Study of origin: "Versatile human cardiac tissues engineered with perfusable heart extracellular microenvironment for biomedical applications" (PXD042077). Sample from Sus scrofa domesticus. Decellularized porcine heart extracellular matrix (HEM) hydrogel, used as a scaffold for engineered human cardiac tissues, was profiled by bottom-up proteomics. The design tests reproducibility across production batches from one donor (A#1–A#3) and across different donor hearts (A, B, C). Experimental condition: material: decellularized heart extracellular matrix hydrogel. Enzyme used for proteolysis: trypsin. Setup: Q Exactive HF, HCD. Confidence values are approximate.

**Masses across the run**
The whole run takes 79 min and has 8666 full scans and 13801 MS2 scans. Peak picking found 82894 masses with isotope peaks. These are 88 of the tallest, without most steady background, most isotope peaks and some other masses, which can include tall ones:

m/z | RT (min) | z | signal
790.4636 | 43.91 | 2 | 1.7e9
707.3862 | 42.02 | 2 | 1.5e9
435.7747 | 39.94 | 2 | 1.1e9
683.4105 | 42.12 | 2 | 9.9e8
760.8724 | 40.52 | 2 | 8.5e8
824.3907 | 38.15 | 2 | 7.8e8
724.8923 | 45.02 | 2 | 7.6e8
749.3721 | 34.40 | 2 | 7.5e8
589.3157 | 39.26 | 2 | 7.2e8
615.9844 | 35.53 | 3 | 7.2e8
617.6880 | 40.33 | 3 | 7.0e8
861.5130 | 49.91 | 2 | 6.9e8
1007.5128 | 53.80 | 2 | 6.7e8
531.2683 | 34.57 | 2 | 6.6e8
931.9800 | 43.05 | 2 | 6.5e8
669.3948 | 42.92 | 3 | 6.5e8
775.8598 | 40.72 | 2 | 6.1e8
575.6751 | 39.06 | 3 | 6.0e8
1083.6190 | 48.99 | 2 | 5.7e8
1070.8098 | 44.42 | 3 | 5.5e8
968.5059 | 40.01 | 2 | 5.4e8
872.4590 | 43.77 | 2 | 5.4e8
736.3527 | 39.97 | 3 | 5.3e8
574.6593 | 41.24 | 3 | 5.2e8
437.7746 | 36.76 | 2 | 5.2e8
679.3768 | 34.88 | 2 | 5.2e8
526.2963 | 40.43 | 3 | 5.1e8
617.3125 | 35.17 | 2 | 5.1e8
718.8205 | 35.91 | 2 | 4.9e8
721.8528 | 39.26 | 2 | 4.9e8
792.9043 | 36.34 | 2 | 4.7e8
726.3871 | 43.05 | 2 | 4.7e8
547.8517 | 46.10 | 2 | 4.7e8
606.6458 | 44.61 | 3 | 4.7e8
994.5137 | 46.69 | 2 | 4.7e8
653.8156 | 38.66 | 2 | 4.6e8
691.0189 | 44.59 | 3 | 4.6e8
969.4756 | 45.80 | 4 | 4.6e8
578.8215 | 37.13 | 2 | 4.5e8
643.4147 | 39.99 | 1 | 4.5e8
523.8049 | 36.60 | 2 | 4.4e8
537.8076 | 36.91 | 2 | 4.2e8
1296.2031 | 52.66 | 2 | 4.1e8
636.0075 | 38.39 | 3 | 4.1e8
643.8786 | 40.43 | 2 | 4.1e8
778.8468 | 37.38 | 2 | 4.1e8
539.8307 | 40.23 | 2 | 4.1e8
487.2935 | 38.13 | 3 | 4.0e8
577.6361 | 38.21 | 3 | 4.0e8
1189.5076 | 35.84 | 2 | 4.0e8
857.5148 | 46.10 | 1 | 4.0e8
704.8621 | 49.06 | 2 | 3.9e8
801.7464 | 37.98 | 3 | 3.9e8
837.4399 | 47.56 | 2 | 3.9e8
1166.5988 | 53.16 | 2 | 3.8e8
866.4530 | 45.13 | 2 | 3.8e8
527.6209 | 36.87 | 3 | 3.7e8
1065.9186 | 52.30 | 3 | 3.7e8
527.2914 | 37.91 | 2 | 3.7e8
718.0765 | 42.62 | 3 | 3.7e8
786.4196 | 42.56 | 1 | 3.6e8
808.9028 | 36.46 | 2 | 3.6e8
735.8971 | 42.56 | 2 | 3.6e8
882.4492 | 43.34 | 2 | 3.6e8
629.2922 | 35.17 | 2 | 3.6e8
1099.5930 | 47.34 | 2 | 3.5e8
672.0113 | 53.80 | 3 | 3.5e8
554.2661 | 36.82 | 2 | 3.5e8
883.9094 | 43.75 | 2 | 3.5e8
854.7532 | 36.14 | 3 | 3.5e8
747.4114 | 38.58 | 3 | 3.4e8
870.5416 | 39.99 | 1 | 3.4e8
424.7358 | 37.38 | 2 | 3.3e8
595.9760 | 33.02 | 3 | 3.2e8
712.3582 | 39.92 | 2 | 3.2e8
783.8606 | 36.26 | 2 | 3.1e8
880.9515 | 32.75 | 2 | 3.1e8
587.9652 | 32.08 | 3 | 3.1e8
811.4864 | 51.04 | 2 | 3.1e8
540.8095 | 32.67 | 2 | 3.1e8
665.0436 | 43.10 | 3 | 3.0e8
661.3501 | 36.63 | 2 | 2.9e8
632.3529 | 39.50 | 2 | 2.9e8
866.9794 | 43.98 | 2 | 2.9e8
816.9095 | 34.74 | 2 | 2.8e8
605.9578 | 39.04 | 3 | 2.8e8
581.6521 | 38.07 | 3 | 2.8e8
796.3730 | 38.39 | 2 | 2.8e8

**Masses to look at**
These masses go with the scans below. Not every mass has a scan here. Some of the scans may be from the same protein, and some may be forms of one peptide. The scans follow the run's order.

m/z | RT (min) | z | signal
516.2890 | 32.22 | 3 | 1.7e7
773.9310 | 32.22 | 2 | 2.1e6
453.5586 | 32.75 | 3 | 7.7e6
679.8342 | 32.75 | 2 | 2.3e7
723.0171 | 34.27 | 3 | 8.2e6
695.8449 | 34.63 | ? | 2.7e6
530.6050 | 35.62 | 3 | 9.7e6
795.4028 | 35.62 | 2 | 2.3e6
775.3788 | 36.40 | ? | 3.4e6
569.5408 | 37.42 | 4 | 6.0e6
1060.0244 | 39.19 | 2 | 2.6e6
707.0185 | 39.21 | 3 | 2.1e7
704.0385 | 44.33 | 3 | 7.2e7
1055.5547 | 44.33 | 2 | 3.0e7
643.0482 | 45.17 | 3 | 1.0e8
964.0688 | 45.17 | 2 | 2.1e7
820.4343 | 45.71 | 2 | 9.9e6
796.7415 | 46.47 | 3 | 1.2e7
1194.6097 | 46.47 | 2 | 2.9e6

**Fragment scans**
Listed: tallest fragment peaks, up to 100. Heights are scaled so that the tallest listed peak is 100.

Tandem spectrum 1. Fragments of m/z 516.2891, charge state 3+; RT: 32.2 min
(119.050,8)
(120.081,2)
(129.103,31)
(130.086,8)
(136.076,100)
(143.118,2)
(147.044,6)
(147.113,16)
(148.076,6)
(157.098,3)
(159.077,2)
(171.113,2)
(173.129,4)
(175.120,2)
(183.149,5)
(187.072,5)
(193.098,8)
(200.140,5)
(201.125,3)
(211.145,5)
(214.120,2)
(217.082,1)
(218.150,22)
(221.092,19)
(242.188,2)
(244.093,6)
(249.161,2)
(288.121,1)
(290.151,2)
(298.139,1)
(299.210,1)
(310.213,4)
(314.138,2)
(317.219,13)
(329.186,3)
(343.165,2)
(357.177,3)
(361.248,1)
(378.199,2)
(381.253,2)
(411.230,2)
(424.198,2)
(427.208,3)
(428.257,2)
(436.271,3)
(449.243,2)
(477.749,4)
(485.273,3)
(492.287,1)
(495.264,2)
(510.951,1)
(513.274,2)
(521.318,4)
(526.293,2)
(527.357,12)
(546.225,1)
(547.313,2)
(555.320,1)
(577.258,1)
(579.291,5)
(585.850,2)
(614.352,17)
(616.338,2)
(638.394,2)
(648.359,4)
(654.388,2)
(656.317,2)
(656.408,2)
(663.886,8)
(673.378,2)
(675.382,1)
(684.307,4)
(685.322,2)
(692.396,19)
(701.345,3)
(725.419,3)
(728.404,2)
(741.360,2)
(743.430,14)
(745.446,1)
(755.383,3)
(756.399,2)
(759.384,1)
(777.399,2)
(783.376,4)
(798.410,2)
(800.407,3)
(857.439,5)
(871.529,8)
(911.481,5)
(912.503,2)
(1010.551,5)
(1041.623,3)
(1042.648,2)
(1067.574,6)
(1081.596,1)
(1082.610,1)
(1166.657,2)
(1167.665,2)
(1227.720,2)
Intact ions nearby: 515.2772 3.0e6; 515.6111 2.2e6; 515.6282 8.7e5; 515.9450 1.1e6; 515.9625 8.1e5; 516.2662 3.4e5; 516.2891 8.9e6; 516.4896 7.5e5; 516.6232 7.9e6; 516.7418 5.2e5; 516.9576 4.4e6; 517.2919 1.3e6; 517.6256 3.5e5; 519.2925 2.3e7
Proposed peptide: YGVGEGLKSEPIVAK (confident)
Protein: Titin (A0A8D0P1X1)
Fragment matches:
m/z 129.10: y1-18
m/z 130.09: y1-17
m/z 136.08: immonium Y
m/z 143.12: internal GL-28
m/z 147.11: y1
m/z 157.10: internal GV
m/z 159.08: internal GE-28
m/z 171.11: internal GL
m/z 183.15: internal PI-28
m/z 187.07: internal GE
m/z 193.10: a2
m/z 200.14: y2-18
m/z 201.13: y2-17
m/z 211.15: internal PI
m/z 214.12: internal GVG
m/z 217.08: internal SE
m/z 218.15: y2
m/z 221.09: b2
m/z 242.19: internal LK
m/z 244.09: internal GEG
m/z 299.21: y3-18
m/z 310.21: internal PIV
m/z 314.14: internal SEP
m/z 317.22: y3
m/z 343.17: internal GVGE
m/z 357.18: internal GEGL
m/z 381.25: internal PIVA
m/z 436.27: y8^2
m/z 521.32: y10^2
m/z 527.36: y5
m/z 614.35: y12^2
m/z 638.39: y6-18
m/z 663.89: y13^2
m/z 692.40: y14^2
m/z 725.42: y7-18
m/z 743.43: y7
m/z 871.53: y8
m/z 1041.62: y10

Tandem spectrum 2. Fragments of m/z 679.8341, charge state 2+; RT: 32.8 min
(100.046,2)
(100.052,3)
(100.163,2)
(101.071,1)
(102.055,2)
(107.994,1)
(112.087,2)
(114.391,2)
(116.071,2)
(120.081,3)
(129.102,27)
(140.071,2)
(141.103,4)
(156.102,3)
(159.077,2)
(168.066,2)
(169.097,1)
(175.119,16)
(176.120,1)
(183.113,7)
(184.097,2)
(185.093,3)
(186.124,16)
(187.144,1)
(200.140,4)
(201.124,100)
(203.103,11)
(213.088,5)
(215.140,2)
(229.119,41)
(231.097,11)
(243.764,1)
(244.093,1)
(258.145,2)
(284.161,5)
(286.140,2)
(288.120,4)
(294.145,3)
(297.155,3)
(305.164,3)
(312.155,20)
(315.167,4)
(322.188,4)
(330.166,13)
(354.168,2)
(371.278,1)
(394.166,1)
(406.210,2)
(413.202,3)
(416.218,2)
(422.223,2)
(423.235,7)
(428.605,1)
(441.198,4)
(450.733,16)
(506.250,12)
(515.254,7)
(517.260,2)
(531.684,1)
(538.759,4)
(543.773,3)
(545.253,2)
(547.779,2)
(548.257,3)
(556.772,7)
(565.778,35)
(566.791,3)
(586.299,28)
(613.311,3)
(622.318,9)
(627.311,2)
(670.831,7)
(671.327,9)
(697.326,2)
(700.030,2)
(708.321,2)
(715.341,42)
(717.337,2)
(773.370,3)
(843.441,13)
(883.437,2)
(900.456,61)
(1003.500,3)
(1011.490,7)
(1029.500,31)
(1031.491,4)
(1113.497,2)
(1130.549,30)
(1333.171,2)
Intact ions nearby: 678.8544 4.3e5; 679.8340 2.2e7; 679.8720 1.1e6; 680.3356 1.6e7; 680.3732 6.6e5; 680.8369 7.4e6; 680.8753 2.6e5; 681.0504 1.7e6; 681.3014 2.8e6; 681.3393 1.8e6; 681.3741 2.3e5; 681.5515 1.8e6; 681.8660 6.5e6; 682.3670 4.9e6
Proposed peptide: DLTEGKEYTFR (confident)
Protein: Titin (A0A8D0P1X1)
Fragment matches:
m/z 102.06: immonium E
m/z 112.09: immonium R-17
m/z 120.08: immonium F
m/z 175.12: y1
m/z 176.12: y1+i
m/z 186.12: internal GK
m/z 187.14: internal LT-28
m/z 201.12: a2
m/z 203.10: internal TE-28
m/z 213.09: internal TE-18
m/z 215.14: internal LT
m/z 229.12: b2
m/z 231.10: internal TE
m/z 258.15: internal KE
m/z 288.12: internal TEG
m/z 297.16: internal EGK-18
m/z 305.16: y2-17
m/z 312.16: b3-18
m/z 315.17: internal EGK
m/z 322.19: y2
m/z 330.17: b3
m/z 406.21: y3-17
m/z 422.22: y6^2
m/z 423.24: y3
m/z 441.20: b4-18
m/z 450.73: y7^2
m/z 506.25: y8-18^2
m/z 515.25: y8^2
m/z 556.77: y9-18^2
m/z 565.78: y9^2
m/z 586.30: y4
m/z 613.31: y10-18^2
m/z 622.32: y10^2
m/z 670.83: precursor-18^2
m/z 671.33: precursor-18^2+i
m/z 697.33: y5-18
m/z 715.34: y5
m/z 773.37: b7
m/z 843.44: y6
m/z 883.44: y7-17
m/z 900.46: y7
m/z 1011.49: y8-18
m/z 1029.50: y8
m/z 1130.55: y9

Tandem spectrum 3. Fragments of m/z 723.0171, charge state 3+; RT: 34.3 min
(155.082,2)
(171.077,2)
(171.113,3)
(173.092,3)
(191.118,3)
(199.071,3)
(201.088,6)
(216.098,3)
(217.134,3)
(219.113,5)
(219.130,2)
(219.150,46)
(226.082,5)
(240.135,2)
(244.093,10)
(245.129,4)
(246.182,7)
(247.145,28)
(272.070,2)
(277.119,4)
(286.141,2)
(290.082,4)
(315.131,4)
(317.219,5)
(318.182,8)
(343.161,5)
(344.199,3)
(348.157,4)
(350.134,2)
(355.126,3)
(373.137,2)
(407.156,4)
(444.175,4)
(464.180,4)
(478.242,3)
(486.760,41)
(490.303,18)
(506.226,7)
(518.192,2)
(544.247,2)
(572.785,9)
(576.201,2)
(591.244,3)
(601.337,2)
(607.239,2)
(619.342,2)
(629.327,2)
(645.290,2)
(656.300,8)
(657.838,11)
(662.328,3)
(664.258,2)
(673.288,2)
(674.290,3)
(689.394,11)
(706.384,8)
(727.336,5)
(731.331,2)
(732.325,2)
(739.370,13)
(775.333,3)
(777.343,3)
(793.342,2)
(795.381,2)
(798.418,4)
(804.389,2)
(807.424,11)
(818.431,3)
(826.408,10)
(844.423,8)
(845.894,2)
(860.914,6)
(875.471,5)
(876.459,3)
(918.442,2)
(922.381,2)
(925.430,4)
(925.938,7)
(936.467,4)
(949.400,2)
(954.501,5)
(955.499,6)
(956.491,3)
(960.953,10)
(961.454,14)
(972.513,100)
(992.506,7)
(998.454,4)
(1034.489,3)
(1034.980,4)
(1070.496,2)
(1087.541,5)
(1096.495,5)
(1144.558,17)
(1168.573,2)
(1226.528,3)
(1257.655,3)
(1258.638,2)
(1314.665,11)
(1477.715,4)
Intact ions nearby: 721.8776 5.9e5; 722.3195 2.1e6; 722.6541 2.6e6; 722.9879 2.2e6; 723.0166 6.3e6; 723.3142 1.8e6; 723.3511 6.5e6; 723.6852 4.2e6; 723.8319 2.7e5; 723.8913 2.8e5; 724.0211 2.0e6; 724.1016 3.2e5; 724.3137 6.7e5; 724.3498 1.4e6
Proposed peptide: VFAENEYGIGDPGETRDAVK (confident)
Protein: Titin (A0A8D0P1X1)
Fragment matches:
m/z 155.08: internal PG
m/z 171.11: internal GI
m/z 173.09: internal AE-28
m/z 191.12: internal FA-28
m/z 201.09: internal AE
m/z 216.10: internal EN-28
m/z 219.11: internal FA
m/z 219.15: a2
m/z 226.08: internal EN-18
m/z 244.09: internal EN
m/z 246.18: y2
m/z 247.15: b2
m/z 286.14: internal IGD
m/z 315.13: internal AEN
m/z 317.22: y3
m/z 318.18: b3
m/z 343.16: internal GIGD
m/z 348.16: internal FAE
m/z 350.13: internal EYG
m/z 355.13: internal ENE-18
m/z 373.14: internal ENE
m/z 407.16: internal NEY
m/z 444.18: internal AENE
m/z 464.18: internal NEYG
m/z 486.76: y9^2
m/z 544.25: b5-17
m/z 572.79: y11^2
m/z 629.33: y12^2
m/z 656.30: internal PGETRD
m/z 657.84: y13^2
m/z 673.29: b6-17
m/z 689.39: y6
m/z 739.37: y14^2
m/z 795.38: y15-17^2
m/z 818.43: y7
m/z 860.91: y16^2
m/z 925.43: y17^2
m/z 925.94: y17^2+i
m/z 954.50: y9-18
m/z 955.50: y9-18+i
m/z 960.95: y18^2
m/z 961.45: y18^2+i
m/z 972.51: y9
m/z 1034.49: y19^2
m/z 1087.54: y10
m/z 1144.56: y11
m/z 1257.66: y12
m/z 1314.67: y13

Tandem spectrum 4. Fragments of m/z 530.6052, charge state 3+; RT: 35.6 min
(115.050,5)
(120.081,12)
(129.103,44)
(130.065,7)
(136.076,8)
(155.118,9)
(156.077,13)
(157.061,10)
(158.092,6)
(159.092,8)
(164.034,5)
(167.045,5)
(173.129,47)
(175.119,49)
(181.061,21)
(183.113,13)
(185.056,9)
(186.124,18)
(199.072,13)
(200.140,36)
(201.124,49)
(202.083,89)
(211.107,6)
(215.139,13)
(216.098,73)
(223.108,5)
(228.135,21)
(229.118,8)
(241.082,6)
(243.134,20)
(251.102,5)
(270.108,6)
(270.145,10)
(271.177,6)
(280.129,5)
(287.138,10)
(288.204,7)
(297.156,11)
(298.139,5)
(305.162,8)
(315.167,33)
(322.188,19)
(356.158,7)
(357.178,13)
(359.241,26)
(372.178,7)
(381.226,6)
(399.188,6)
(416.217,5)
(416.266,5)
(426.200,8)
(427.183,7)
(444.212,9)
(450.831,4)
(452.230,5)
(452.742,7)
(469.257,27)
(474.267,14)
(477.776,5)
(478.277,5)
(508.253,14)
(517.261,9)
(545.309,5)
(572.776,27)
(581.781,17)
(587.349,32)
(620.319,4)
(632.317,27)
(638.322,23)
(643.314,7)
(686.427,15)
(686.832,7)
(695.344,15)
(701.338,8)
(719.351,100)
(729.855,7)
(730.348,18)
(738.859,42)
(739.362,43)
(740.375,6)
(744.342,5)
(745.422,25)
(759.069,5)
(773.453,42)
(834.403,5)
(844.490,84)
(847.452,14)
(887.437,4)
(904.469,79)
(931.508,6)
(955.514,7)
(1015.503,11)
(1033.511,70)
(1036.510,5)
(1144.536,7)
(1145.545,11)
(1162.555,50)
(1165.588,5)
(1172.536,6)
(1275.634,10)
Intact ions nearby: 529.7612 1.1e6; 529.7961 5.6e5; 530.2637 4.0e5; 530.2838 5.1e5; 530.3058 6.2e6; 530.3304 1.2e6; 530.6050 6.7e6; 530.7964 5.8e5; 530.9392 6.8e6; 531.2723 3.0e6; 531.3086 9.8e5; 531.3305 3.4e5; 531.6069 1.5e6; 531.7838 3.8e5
Proposed peptide: ISNLEEGKSYFFR (confident)
Protein: Titin (A0A8D0P1X1)
Fragment matches:
m/z 120.08: immonium F
m/z 136.08: immonium Y
m/z 158.09: y1-17
m/z 173.13: a2
m/z 175.12: y1
m/z 183.11: b2-18
m/z 186.12: internal GK
m/z 200.14: internal NL-28
m/z 201.12: b2
m/z 202.08: internal SN
m/z 215.14: internal LE-28
m/z 223.11: internal SY-28
m/z 228.14: internal NL
m/z 243.13: internal LE
m/z 251.10: internal SY
m/z 297.16: b3-18
m/z 298.14: b3-17
m/z 305.16: y2-17
m/z 315.17: b3
m/z 322.19: y2
m/z 357.18: internal NLE
m/z 372.18: internal LEE
m/z 444.21: internal SNLE
m/z 452.23: y3-17
m/z 452.74: y7^2
m/z 469.26: y3
m/z 508.25: y8-18^2
m/z 517.26: y8^2
m/z 572.78: y9-18^2
m/z 581.78: y9^2
m/z 632.32: y4
m/z 638.32: y10^2
m/z 686.83: y11-17^2
m/z 695.34: y11^2
m/z 701.34: y5-18
m/z 719.35: y5
m/z 729.86: y12-18^2
m/z 730.35: y12-17^2
m/z 738.86: y12^2
m/z 739.36: y12^2+i
m/z 847.45: y6
m/z 887.44: y7-17
m/z 904.47: y7
m/z 1015.50: y8-18
m/z 1033.51: y8
m/z 1144.54: y9-18
m/z 1162.56: y9
m/z 1275.63: y10
Likely co-fragmented peptide: SQASVLDAIR/2 at m/z 530.29, with b2 216.10, b3 287.14, y2 288.20, y3 359.24, y4 474.27, y5 587.35, y7 773.45, y8 844.49

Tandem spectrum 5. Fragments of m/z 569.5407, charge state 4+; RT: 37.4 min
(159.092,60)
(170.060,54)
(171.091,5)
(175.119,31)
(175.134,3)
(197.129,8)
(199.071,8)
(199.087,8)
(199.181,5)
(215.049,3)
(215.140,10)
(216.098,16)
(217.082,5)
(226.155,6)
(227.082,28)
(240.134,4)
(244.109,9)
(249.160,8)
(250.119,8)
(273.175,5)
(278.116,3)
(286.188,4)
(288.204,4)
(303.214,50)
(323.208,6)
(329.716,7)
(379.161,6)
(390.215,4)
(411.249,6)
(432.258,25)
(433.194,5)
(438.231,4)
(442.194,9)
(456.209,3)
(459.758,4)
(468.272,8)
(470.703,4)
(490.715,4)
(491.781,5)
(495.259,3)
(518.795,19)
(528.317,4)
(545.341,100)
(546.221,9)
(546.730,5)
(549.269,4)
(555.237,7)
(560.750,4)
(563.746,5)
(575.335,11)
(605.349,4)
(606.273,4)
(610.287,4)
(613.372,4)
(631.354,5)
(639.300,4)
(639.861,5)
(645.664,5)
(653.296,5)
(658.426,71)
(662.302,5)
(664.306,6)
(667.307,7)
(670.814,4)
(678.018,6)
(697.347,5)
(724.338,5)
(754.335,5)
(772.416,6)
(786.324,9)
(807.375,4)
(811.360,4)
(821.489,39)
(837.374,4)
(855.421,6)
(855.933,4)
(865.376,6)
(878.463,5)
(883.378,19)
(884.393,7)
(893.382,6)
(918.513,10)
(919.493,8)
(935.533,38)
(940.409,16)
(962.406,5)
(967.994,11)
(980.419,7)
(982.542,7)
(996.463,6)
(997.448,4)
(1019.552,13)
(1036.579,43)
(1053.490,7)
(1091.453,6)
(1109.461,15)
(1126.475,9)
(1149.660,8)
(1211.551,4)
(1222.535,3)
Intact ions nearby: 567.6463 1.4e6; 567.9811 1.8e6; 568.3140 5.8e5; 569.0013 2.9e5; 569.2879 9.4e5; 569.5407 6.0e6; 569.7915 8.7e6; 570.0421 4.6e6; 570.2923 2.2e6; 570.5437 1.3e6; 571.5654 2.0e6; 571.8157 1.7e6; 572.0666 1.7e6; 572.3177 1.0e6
Proposed peptide: WGPPKDDGGSEITNYILEKR (confident)
Protein: Titin (A0A8D0P1X1)
Fragment matches:
m/z 159.09: immonium W
m/z 175.12: y1
m/z 197.13: internal IT-18
m/z 199.07: internal SE-18
m/z 215.14: internal IT
m/z 216.10: internal TN
m/z 217.08: internal SE
m/z 226.16: internal PK
m/z 244.11: b2
m/z 250.12: internal NY-28
m/z 273.18: y4^2
m/z 278.12: internal NY
m/z 286.19: y2-17
m/z 303.21: y2
m/z 323.21: internal PPK
m/z 329.72: y5^2
m/z 379.16: internal TNY
m/z 411.25: y6^2
m/z 432.26: y3
m/z 456.21: internal PKDD
m/z 459.76: y7-17^2
m/z 468.27: y7^2
m/z 490.72: b10-17^2
m/z 518.80: y8^2
m/z 528.32: y4-17
m/z 545.34: y4
m/z 555.24: b11-17^2
m/z 563.75: b11^2
m/z 575.34: y9^2
m/z 610.29: internal PPKDDG
m/z 639.86: y10^2
m/z 645.66: y17^3
m/z 658.43: y5
m/z 662.30: b13-17^2
m/z 664.31: b6-17
m/z 670.81: b13^2
m/z 678.02: y18^3
m/z 821.49: y6
m/z 855.42: y15^2
m/z 893.38: b9-17
m/z 918.51: y7-17
m/z 935.53: y7
m/z 967.99: y17^2
m/z 980.42: b10-17
m/z 997.45: b10
m/z 1019.55: y8-17
m/z 1036.58: y8
m/z 1109.46: b11-17
m/z 1126.48: b11
m/z 1149.66: y9
m/z 1222.54: b12-17

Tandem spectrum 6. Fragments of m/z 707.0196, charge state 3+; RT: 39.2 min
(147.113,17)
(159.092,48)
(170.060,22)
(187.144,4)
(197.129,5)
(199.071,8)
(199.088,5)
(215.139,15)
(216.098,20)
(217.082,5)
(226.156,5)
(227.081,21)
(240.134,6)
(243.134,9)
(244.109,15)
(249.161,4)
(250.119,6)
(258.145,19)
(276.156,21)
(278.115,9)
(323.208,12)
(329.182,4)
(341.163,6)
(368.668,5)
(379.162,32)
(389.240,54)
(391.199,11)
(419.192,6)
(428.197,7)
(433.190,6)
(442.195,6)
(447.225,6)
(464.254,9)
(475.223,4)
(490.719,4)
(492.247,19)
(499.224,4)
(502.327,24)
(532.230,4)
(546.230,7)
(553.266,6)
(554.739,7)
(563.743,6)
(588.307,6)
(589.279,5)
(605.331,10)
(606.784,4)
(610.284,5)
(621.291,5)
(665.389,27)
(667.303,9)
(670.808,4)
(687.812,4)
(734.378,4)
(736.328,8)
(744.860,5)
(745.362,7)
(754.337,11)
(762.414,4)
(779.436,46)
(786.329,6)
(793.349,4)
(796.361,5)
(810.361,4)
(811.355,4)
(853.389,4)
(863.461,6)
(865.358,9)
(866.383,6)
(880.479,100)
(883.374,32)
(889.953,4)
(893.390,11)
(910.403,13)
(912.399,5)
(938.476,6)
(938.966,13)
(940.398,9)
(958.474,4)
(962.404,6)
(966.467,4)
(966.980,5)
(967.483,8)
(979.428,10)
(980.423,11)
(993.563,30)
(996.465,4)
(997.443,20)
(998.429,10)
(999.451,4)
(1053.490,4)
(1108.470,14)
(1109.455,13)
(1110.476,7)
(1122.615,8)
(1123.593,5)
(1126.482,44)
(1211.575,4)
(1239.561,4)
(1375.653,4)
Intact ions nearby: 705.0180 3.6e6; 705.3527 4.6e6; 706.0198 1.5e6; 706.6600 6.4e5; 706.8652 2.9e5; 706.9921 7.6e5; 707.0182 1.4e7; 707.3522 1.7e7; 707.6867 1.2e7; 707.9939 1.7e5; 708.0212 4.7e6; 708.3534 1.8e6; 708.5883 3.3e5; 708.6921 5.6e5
Against scan 5, this peptide measures about 156.10 Da lighter. Shared peaks include that scan's b2, b10, b11, b11^2 and b13^2. Shifted by that mass: that scan's y2 to 147.11 (y1 here), y3 to 276.16 (y2 here), y4 to 389.24 (y3 here), y5 to 502.33 (y4 here), y6 to 665.39 (y5 here).
Proposed peptide: WGPPKDDGGSEITNYILEK (confident)
Protein: Titin (A0A8D0P1X1)
Fragment matches:
m/z 147.11: y1
m/z 159.09: immonium W
m/z 187.14: internal IT-28
m/z 197.13: internal IT-18
m/z 199.07: internal SE-18
m/z 215.14: internal IT
m/z 216.10: internal TN
m/z 217.08: internal SE
m/z 226.16: internal PK
m/z 243.13: internal EI
m/z 244.11: b2
m/z 250.12: internal NY-28
m/z 258.15: y2-18
m/z 276.16: y2
m/z 278.12: internal NY
m/z 323.21: internal PPK
m/z 329.18: internal ITN
m/z 341.16: b3
m/z 379.16: internal TNY
m/z 389.24: y3
m/z 391.20: internal NYI
m/z 492.25: internal ITNY
m/z 499.22: b10^2
m/z 502.33: y4
m/z 553.27: internal PPKDD
m/z 554.74: b11-18^2
m/z 563.74: b11^2
m/z 605.33: y10^2
m/z 610.28: internal PPKDDG
m/z 665.39: y5
m/z 670.81: b13^2
m/z 762.41: y6-17
m/z 779.44: y6
m/z 796.36: b7
m/z 853.39: b8
m/z 863.46: y7-17
m/z 880.48: y7
m/z 889.95: y16^2
m/z 893.39: b9-17
m/z 910.40: b9
m/z 938.48: y17^2
m/z 958.47: y18-17^2
m/z 966.98: y18^2
m/z 967.48: y18^2+i
m/z 979.43: b10-18
m/z 980.42: b10-17
m/z 993.56: y8
m/z 997.44: b10
m/z 1108.47: b11-18
m/z 1109.46: b11-17
m/z 1122.62: y9
m/z 1126.48: b11
m/z 1211.58: a12
m/z 1239.56: b12

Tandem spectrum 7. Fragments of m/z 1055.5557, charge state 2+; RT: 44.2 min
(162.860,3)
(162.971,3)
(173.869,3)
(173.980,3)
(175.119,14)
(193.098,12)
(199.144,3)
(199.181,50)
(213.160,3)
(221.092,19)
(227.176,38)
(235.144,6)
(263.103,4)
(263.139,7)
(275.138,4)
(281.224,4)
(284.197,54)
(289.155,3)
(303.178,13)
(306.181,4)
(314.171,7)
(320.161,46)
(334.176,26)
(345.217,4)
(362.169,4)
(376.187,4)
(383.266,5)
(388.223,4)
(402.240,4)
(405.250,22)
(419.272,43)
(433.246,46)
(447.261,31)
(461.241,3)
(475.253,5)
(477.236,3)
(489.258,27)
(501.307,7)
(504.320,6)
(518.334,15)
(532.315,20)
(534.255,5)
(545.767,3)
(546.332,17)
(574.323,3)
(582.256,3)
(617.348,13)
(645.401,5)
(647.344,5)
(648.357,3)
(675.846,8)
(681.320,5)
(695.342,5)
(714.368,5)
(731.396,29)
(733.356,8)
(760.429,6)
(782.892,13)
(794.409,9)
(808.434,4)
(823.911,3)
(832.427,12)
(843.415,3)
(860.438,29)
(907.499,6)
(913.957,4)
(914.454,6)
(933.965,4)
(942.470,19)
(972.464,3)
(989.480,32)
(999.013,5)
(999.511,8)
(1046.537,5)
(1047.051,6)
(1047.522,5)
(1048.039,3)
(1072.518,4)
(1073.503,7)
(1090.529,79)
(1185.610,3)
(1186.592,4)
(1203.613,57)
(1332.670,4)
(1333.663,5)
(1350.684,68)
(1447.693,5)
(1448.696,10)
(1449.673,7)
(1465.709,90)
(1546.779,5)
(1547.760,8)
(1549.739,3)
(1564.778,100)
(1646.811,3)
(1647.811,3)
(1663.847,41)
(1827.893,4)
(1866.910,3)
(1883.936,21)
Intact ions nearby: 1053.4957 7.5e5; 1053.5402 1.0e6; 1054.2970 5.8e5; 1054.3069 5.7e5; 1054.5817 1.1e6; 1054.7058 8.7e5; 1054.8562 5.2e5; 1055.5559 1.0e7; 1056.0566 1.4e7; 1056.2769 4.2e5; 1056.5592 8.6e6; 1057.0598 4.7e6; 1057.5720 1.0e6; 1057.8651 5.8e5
Proposed peptide: IIGYVVDFLTEENKWQR (confident)
Protein: Titin (A0A8D0P1X1)
Fragment matches:
m/z 175.12: y1
m/z 193.10: internal GY-28
m/z 199.14: internal VV
m/z 199.18: a2
m/z 221.09: internal GY
m/z 227.18: b2
m/z 235.14: internal YV-28
m/z 263.10: internal DF
m/z 263.14: internal YV
m/z 284.20: b3
m/z 303.18: y2
m/z 314.17: internal VVD
m/z 320.16: internal GYV
m/z 334.18: internal IGY
m/z 362.17: internal VDF
m/z 376.19: internal DFL
m/z 433.25: internal IGYV
m/z 447.26: b4
m/z 461.24: internal VVDF
m/z 475.25: internal VDFL
m/z 477.24: internal YVVD
m/z 489.26: y3
m/z 518.33: a5
m/z 545.77: y8^2
m/z 546.33: b5
m/z 617.35: y4
m/z 645.40: b6
m/z 675.85: y10^2
m/z 714.37: y5-17
m/z 731.40: y5
m/z 733.36: y11^2
m/z 760.43: b7
m/z 782.89: y12^2
m/z 823.91: y13-17^2
m/z 832.43: y13^2
m/z 843.42: y6-17
m/z 860.44: y6
m/z 907.50: b8
m/z 913.96: y14^2
m/z 914.45: y14^2+i
m/z 942.47: y15^2
m/z 972.46: y7-17
m/z 989.48: y7
m/z 999.01: y16^2
m/z 999.51: y16^2+i
m/z 1072.52: y8-18
m/z 1073.50: y8-17
m/z 1090.53: y8
m/z 1185.61: y9-18
m/z 1186.59: y9-17
m/z 1203.61: y9
m/z 1332.67: y10-18
m/z 1333.66: y10-17
m/z 1350.68: y10
m/z 1447.69: y11-18
m/z 1448.70: y11-17
m/z 1465.71: y11
m/z 1546.78: y12-18
m/z 1547.76: y12-17
m/z 1564.78: y12
m/z 1646.81: y13-17
m/z 1647.81: y13-17+i
m/z 1663.85: y13
m/z 1866.91: y15-17
m/z 1883.94: y15

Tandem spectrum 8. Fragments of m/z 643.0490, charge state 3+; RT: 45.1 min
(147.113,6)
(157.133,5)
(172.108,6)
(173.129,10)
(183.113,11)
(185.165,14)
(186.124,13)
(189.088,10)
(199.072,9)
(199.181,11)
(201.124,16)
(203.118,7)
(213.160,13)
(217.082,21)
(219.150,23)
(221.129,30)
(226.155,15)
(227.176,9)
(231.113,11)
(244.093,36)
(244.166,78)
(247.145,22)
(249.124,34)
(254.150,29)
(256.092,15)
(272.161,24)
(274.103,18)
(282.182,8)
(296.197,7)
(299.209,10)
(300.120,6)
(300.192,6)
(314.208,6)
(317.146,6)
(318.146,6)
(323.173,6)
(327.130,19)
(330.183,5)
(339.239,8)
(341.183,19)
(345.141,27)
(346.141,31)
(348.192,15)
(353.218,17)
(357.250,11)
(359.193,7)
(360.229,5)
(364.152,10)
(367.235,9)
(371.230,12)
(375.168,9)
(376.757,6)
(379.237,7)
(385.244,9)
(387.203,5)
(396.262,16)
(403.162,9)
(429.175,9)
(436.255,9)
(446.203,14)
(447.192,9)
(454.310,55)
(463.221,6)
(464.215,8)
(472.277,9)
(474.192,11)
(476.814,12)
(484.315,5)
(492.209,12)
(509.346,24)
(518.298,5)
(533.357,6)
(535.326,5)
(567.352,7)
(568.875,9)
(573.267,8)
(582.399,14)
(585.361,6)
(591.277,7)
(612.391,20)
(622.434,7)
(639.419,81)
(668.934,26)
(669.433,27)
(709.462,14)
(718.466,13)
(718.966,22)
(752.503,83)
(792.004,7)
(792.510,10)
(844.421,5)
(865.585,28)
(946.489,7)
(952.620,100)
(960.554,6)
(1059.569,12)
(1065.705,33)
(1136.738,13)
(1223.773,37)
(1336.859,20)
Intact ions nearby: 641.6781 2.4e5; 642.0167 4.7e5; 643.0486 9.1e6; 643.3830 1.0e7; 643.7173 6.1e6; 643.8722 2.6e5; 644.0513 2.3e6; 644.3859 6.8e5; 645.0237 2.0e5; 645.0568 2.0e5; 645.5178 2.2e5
Proposed peptide: AGDTFVLSAISILGKPLPK (confident)
Protein: Titin (A0A8D0P1X1)
Fragment matches:
m/z 147.11: y1
m/z 173.13: internal LS-28
m/z 183.11: internal LS-18
m/z 185.17: internal VL-28
m/z 186.12: internal GK
m/z 189.09: internal DT-28
m/z 199.07: internal DT-18
m/z 199.18: internal IL-28
m/z 201.12: internal LS
m/z 213.16: internal VL
m/z 217.08: internal DT
m/z 219.15: internal FV-28
m/z 221.13: internal TF-28
m/z 226.16: y2-18
m/z 227.18: internal IL
m/z 231.11: internal TF-18
m/z 244.09: b3
m/z 244.17: y2
m/z 247.15: internal FV
m/z 249.12: internal TF
m/z 254.15: internal LSA-18
m/z 256.09: internal GDT-18
m/z 272.16: internal LSA
m/z 274.10: internal GDT
m/z 282.18: internal VLS-18
m/z 296.20: internal ISI-18
m/z 299.21: internal LGK
m/z 300.19: internal VLS
m/z 314.21: internal ISI
m/z 317.15: a4
m/z 327.13: b4-18
m/z 330.18: internal TFV-18
m/z 339.24: y3-18
m/z 345.14: b4
m/z 346.14: internal DTF-18
m/z 348.19: internal TFV
m/z 357.25: y3
m/z 359.19: internal SAIS
m/z 360.23: internal FVL
m/z 364.15: internal DTF
m/z 371.23: internal VLSA
m/z 376.76: y7^2
m/z 385.24: internal LSAI
m/z 396.26: internal LGKP
m/z 463.22: internal DTFV
m/z 464.22: a5
m/z 476.81: y9^2
m/z 492.21: b5
m/z 533.36: y10^2
m/z 568.88: y11^2
m/z 573.27: b6-18
m/z 582.40: y5
m/z 591.28: b6
m/z 612.39: y12^2
m/z 639.42: y6
m/z 668.93: y13^2
m/z 669.43: y13^2+i
m/z 709.46: y14-18^2
m/z 718.47: y14^2
m/z 752.50: y7
m/z 792.00: y15^2
m/z 792.51: y15^2+i
m/z 844.42: b9-18
m/z 865.59: y8
m/z 952.62: y9
m/z 1065.71: y10
m/z 1136.74: y11
m/z 1223.77: y12
m/z 1336.86: y13

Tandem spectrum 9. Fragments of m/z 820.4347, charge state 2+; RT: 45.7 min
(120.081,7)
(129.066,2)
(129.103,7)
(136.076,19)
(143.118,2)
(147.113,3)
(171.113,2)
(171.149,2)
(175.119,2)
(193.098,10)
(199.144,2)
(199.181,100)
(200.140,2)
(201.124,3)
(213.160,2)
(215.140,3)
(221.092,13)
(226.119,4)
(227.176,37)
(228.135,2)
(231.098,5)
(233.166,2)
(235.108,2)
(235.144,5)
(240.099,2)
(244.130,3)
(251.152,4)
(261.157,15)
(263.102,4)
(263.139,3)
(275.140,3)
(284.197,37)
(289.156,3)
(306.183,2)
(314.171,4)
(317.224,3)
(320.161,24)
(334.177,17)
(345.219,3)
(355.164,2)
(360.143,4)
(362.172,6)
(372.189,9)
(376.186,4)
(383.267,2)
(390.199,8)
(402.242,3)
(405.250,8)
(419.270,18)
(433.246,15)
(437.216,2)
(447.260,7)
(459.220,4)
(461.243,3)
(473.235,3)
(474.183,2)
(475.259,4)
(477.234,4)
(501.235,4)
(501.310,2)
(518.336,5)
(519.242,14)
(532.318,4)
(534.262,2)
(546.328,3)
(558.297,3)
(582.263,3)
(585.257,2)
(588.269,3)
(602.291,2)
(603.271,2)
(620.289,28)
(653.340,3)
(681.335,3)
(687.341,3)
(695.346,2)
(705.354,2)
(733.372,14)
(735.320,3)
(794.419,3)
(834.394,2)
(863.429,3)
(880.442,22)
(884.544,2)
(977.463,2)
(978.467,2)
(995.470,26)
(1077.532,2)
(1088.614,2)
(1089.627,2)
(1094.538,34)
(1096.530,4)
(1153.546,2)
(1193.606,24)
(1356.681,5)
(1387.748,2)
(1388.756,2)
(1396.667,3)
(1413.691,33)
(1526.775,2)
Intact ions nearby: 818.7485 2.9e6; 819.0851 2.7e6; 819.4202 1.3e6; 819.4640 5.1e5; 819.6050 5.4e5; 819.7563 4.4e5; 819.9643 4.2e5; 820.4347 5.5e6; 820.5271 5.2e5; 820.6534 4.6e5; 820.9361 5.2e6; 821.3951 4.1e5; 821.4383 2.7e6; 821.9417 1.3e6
Compared with scan 7, the neutral mass is about 470.24 Da lighter. The peaks in common include that scan's b2, b3, b4 and b5. Shifted by that mass: that scan's y5 to 261.16 (y2 here), y6 to 390.20 (y3 here), y7 to 519.24 (y4 here), y8 to 620.29 (y5 here), y9 to 733.37 (y6 here).
Proposed peptide: IIGYVVDFLTEENK (confident)
Protein: Titin (A0A8D0P1X1)
Fragment matches:
m/z 120.08: immonium F
m/z 129.10: y1-18
m/z 136.08: immonium Y
m/z 143.12: internal IG-28
m/z 147.11: y1
m/z 171.11: internal IG
m/z 171.15: internal VV-28
m/z 193.10: internal GY-28
m/z 199.14: internal VV
m/z 199.18: a2
m/z 215.14: internal LT
m/z 221.09: internal GY
m/z 227.18: b2
m/z 231.10: internal TE
m/z 235.11: internal DF-28
m/z 235.14: internal YV-28
m/z 244.13: y2-17
m/z 261.16: y2
m/z 263.10: internal DF
m/z 263.14: internal YV
m/z 284.20: b3
m/z 314.17: internal VVD
m/z 320.16: internal GYV
m/z 334.18: internal IGY
m/z 360.14: internal TEE
m/z 362.17: internal VDF
m/z 372.19: y3-18
m/z 376.19: internal DFL
m/z 390.20: y3
m/z 433.25: internal IGYV
m/z 447.26: b4
m/z 461.24: internal VVDF
m/z 474.18: internal TEEN
m/z 475.26: internal VDFL
m/z 477.23: internal YVVD
m/z 501.24: y4-18
m/z 518.34: a5
m/z 519.24: y4
m/z 546.33: b5
m/z 620.29: y5
m/z 733.37: y6
m/z 880.44: y7
m/z 977.46: y8-18
m/z 978.47: y8-18+i
m/z 995.47: y8
m/z 1094.54: y9
m/z 1193.61: y10
m/z 1356.68: y11
m/z 1396.67: y12-17
m/z 1413.69: y12
m/z 1526.78: y13

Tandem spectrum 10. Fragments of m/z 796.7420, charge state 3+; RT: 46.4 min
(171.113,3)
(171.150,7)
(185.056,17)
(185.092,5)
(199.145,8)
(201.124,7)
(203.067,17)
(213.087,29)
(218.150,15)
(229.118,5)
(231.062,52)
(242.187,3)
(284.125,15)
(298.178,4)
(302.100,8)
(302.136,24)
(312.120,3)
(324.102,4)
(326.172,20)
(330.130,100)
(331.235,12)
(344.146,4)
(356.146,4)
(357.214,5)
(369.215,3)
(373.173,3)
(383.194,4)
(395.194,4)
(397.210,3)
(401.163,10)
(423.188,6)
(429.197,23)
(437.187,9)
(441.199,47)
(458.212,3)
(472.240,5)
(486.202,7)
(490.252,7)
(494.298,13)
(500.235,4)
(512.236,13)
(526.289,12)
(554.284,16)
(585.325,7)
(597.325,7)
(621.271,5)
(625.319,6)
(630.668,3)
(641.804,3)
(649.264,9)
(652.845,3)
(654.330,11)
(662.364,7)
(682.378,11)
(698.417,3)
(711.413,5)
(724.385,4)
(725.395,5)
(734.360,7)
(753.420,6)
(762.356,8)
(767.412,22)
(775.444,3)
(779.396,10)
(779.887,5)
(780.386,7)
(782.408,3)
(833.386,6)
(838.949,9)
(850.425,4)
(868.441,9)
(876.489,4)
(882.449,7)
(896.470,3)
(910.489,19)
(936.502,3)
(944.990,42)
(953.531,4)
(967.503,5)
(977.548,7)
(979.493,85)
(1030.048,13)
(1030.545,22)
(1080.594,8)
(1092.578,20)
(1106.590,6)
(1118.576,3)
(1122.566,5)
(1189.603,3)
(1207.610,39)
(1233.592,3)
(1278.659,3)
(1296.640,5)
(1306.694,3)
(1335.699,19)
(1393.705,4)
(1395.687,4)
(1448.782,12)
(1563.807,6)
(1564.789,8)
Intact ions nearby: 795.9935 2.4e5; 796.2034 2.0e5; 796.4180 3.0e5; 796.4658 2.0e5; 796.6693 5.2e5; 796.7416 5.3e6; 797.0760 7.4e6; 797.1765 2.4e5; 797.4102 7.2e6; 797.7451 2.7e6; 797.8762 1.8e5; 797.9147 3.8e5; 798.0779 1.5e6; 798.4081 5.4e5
Proposed peptide: DDVVAPDLDLKDIPDLC(+57.02)YLAK (confident)
Protein: Titin (A0A8D0P1X1)
Fragment matches:
m/z 171.11: internal VA
m/z 171.15: internal VV-28
m/z 185.09: internal PD-28
m/z 199.15: internal VV
m/z 201.12: y2-17
m/z 203.07: a2
m/z 213.09: internal PD
m/z 218.15: y2
m/z 229.12: internal DL
m/z 231.06: b2
m/z 242.19: internal LK
m/z 284.13: internal APD
m/z 302.14: a3
m/z 312.12: b3-18
m/z 324.10: internal C(+57.02)Y
m/z 326.17: internal PDL
m/z 330.13: b3
m/z 331.24: y3
m/z 344.15: internal DLD
m/z 357.21: internal DLK
m/z 383.19: internal VAPD
m/z 397.21: internal APDL
m/z 429.20: b4
m/z 437.19: internal LC(+57.02)Y
m/z 441.20: internal PDLD
m/z 472.24: a5
m/z 486.20: internal PDLC(+57.02)
m/z 490.25: y8^2
m/z 494.30: y4
m/z 500.24: b5
m/z 554.28: internal PDLDL
m/z 649.26: internal PDLC(+57.02)Y
m/z 654.33: y5
m/z 682.38: internal PDLDLK
m/z 767.41: y6
m/z 782.41: y13^2
m/z 838.95: y14^2
m/z 882.45: y7
m/z 896.47: y15^2
m/z 944.99: y16^2
m/z 979.49: y8
m/z 1030.05: y18^2
m/z 1030.55: y18^2+i
m/z 1092.58: y9
m/z 1189.60: y10-18
m/z 1207.61: y10
m/z 1296.64: b12
m/z 1335.70: y11
m/z 1448.78: y12
m/z 1563.81: y13

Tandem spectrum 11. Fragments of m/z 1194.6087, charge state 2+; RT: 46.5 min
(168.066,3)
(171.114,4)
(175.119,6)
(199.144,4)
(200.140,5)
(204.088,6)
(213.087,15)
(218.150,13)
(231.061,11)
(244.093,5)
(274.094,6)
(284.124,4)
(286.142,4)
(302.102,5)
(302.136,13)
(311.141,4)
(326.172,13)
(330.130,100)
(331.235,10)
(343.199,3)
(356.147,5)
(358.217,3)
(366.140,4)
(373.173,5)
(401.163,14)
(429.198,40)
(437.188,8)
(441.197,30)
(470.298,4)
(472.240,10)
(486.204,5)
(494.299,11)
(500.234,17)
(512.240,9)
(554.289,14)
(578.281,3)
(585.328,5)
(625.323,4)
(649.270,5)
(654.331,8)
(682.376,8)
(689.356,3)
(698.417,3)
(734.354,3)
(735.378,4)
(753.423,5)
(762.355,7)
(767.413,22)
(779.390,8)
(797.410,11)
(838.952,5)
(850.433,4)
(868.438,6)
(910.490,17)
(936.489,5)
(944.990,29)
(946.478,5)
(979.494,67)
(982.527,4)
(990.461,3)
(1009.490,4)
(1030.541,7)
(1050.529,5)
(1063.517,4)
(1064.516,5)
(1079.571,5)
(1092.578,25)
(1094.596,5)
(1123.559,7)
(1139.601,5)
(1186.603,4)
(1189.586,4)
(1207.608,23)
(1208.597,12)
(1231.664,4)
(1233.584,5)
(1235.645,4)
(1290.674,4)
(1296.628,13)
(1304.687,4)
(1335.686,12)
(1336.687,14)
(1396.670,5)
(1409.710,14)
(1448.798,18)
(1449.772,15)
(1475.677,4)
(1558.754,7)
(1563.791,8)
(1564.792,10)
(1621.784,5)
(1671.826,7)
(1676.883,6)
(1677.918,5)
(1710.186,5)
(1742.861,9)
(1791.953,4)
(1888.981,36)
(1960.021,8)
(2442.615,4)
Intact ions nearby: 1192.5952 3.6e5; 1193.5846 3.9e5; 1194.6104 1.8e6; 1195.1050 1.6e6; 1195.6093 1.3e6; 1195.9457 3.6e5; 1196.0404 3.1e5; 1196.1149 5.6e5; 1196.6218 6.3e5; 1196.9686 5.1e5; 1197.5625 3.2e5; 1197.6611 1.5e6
Same neutral mass as scan 10, at another charge and at about the same time. The peaks in common include that scan's y8, y9, y10, y11, y12, y13, y14^2 and y16^2.
Proposed peptide: DDVVAPDLDLKDIPDLC(+57.02)YLAK (confident)
Protein: Titin (A0A8D0P1X1)
Fragment matches:
m/z 171.11: internal VA
m/z 199.14: internal VV
m/z 200.14: y2-18
m/z 213.09: internal PD
m/z 218.15: y2
m/z 231.06: b2
m/z 284.12: internal APD
m/z 302.14: a3
m/z 326.17: internal PDL
m/z 330.13: b3
m/z 331.24: y3
m/z 429.20: b4
m/z 437.19: internal LC(+57.02)Y
m/z 441.20: internal PDLD
m/z 470.30: internal LDLK
m/z 472.24: a5
m/z 486.20: internal PDLC(+57.02)
m/z 494.30: y4
m/z 500.23: b5
m/z 649.27: internal PDLC(+57.02)Y
m/z 654.33: y5
m/z 682.38: internal PDLDLK
m/z 762.36: internal PDLC(+57.02)YL
m/z 767.41: y6
m/z 838.95: y14^2
m/z 936.49: y16-17^2
m/z 944.99: y16^2
m/z 979.49: y8
m/z 1079.57: y19^2
m/z 1092.58: y9
m/z 1189.59: y10-18
m/z 1207.61: y10
m/z 1296.63: b12
m/z 1335.69: y11
m/z 1336.69: y11+i
m/z 1409.71: b13
m/z 1448.80: y12
m/z 1563.79: y13
m/z 1564.79: y13+i
m/z 1621.78: b15
m/z 1676.88: y14
m/z 1791.95: y15
m/z 1888.98: y16
m/z 1960.02: y17

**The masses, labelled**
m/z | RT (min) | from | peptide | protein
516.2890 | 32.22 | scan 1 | YGVGEGLKSEPIVAK | Titin (A0A8D0P1X1)
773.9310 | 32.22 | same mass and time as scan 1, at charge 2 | YGVGEGLKSEPIVAK | Titin (A0A8D0P1X1)
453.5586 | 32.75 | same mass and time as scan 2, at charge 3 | DLTEGKEYTFR | Titin (A0A8D0P1X1)
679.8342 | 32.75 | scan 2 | DLTEGKEYTFR | Titin (A0A8D0P1X1)
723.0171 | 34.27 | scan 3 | VFAENEYGIGDPGETRDAVK | Titin (A0A8D0P1X1)
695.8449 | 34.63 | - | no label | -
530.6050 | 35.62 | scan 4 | ISNLEEGKSYFFR | Titin (A0A8D0P1X1)
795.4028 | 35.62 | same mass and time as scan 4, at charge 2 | ISNLEEGKSYFFR | Titin (A0A8D0P1X1)
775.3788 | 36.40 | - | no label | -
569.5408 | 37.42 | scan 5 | WGPPKDDGGSEITNYILEKR | Titin (A0A8D0P1X1)
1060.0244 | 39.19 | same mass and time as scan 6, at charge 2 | WGPPKDDGGSEITNYILEK | Titin (A0A8D0P1X1)
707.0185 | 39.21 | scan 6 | WGPPKDDGGSEITNYILEK | Titin (A0A8D0P1X1)
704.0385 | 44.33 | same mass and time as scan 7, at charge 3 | IIGYVVDFLTEENKWQR | Titin (A0A8D0P1X1)
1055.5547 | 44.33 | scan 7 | IIGYVVDFLTEENKWQR | Titin (A0A8D0P1X1)
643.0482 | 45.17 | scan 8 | AGDTFVLSAISILGKPLPK | Titin (A0A8D0P1X1)
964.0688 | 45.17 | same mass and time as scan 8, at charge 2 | AGDTFVLSAISILGKPLPK | Titin (A0A8D0P1X1)
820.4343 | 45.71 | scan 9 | IIGYVVDFLTEENK | Titin (A0A8D0P1X1)
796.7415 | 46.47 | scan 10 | DDVVAPDLDLKDIPDLC(+57.02)YLAK | Titin (A0A8D0P1X1)
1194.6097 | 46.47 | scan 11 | DDVVAPDLDLKDIPDLC(+57.02)YLAK | Titin (A0A8D0P1X1)

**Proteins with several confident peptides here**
- Scans 1, 2, 3, 4, 5, 6, 7, 8, 9, 10 and 11: 10 peptides of Titin (A0A8D0P1X1). These scans cover residues 13455-13487, 13523-13539, 13552-13562, 13583-13603, 13705-13724, 13764-13778 and 14000-14018 of its 27034 residues.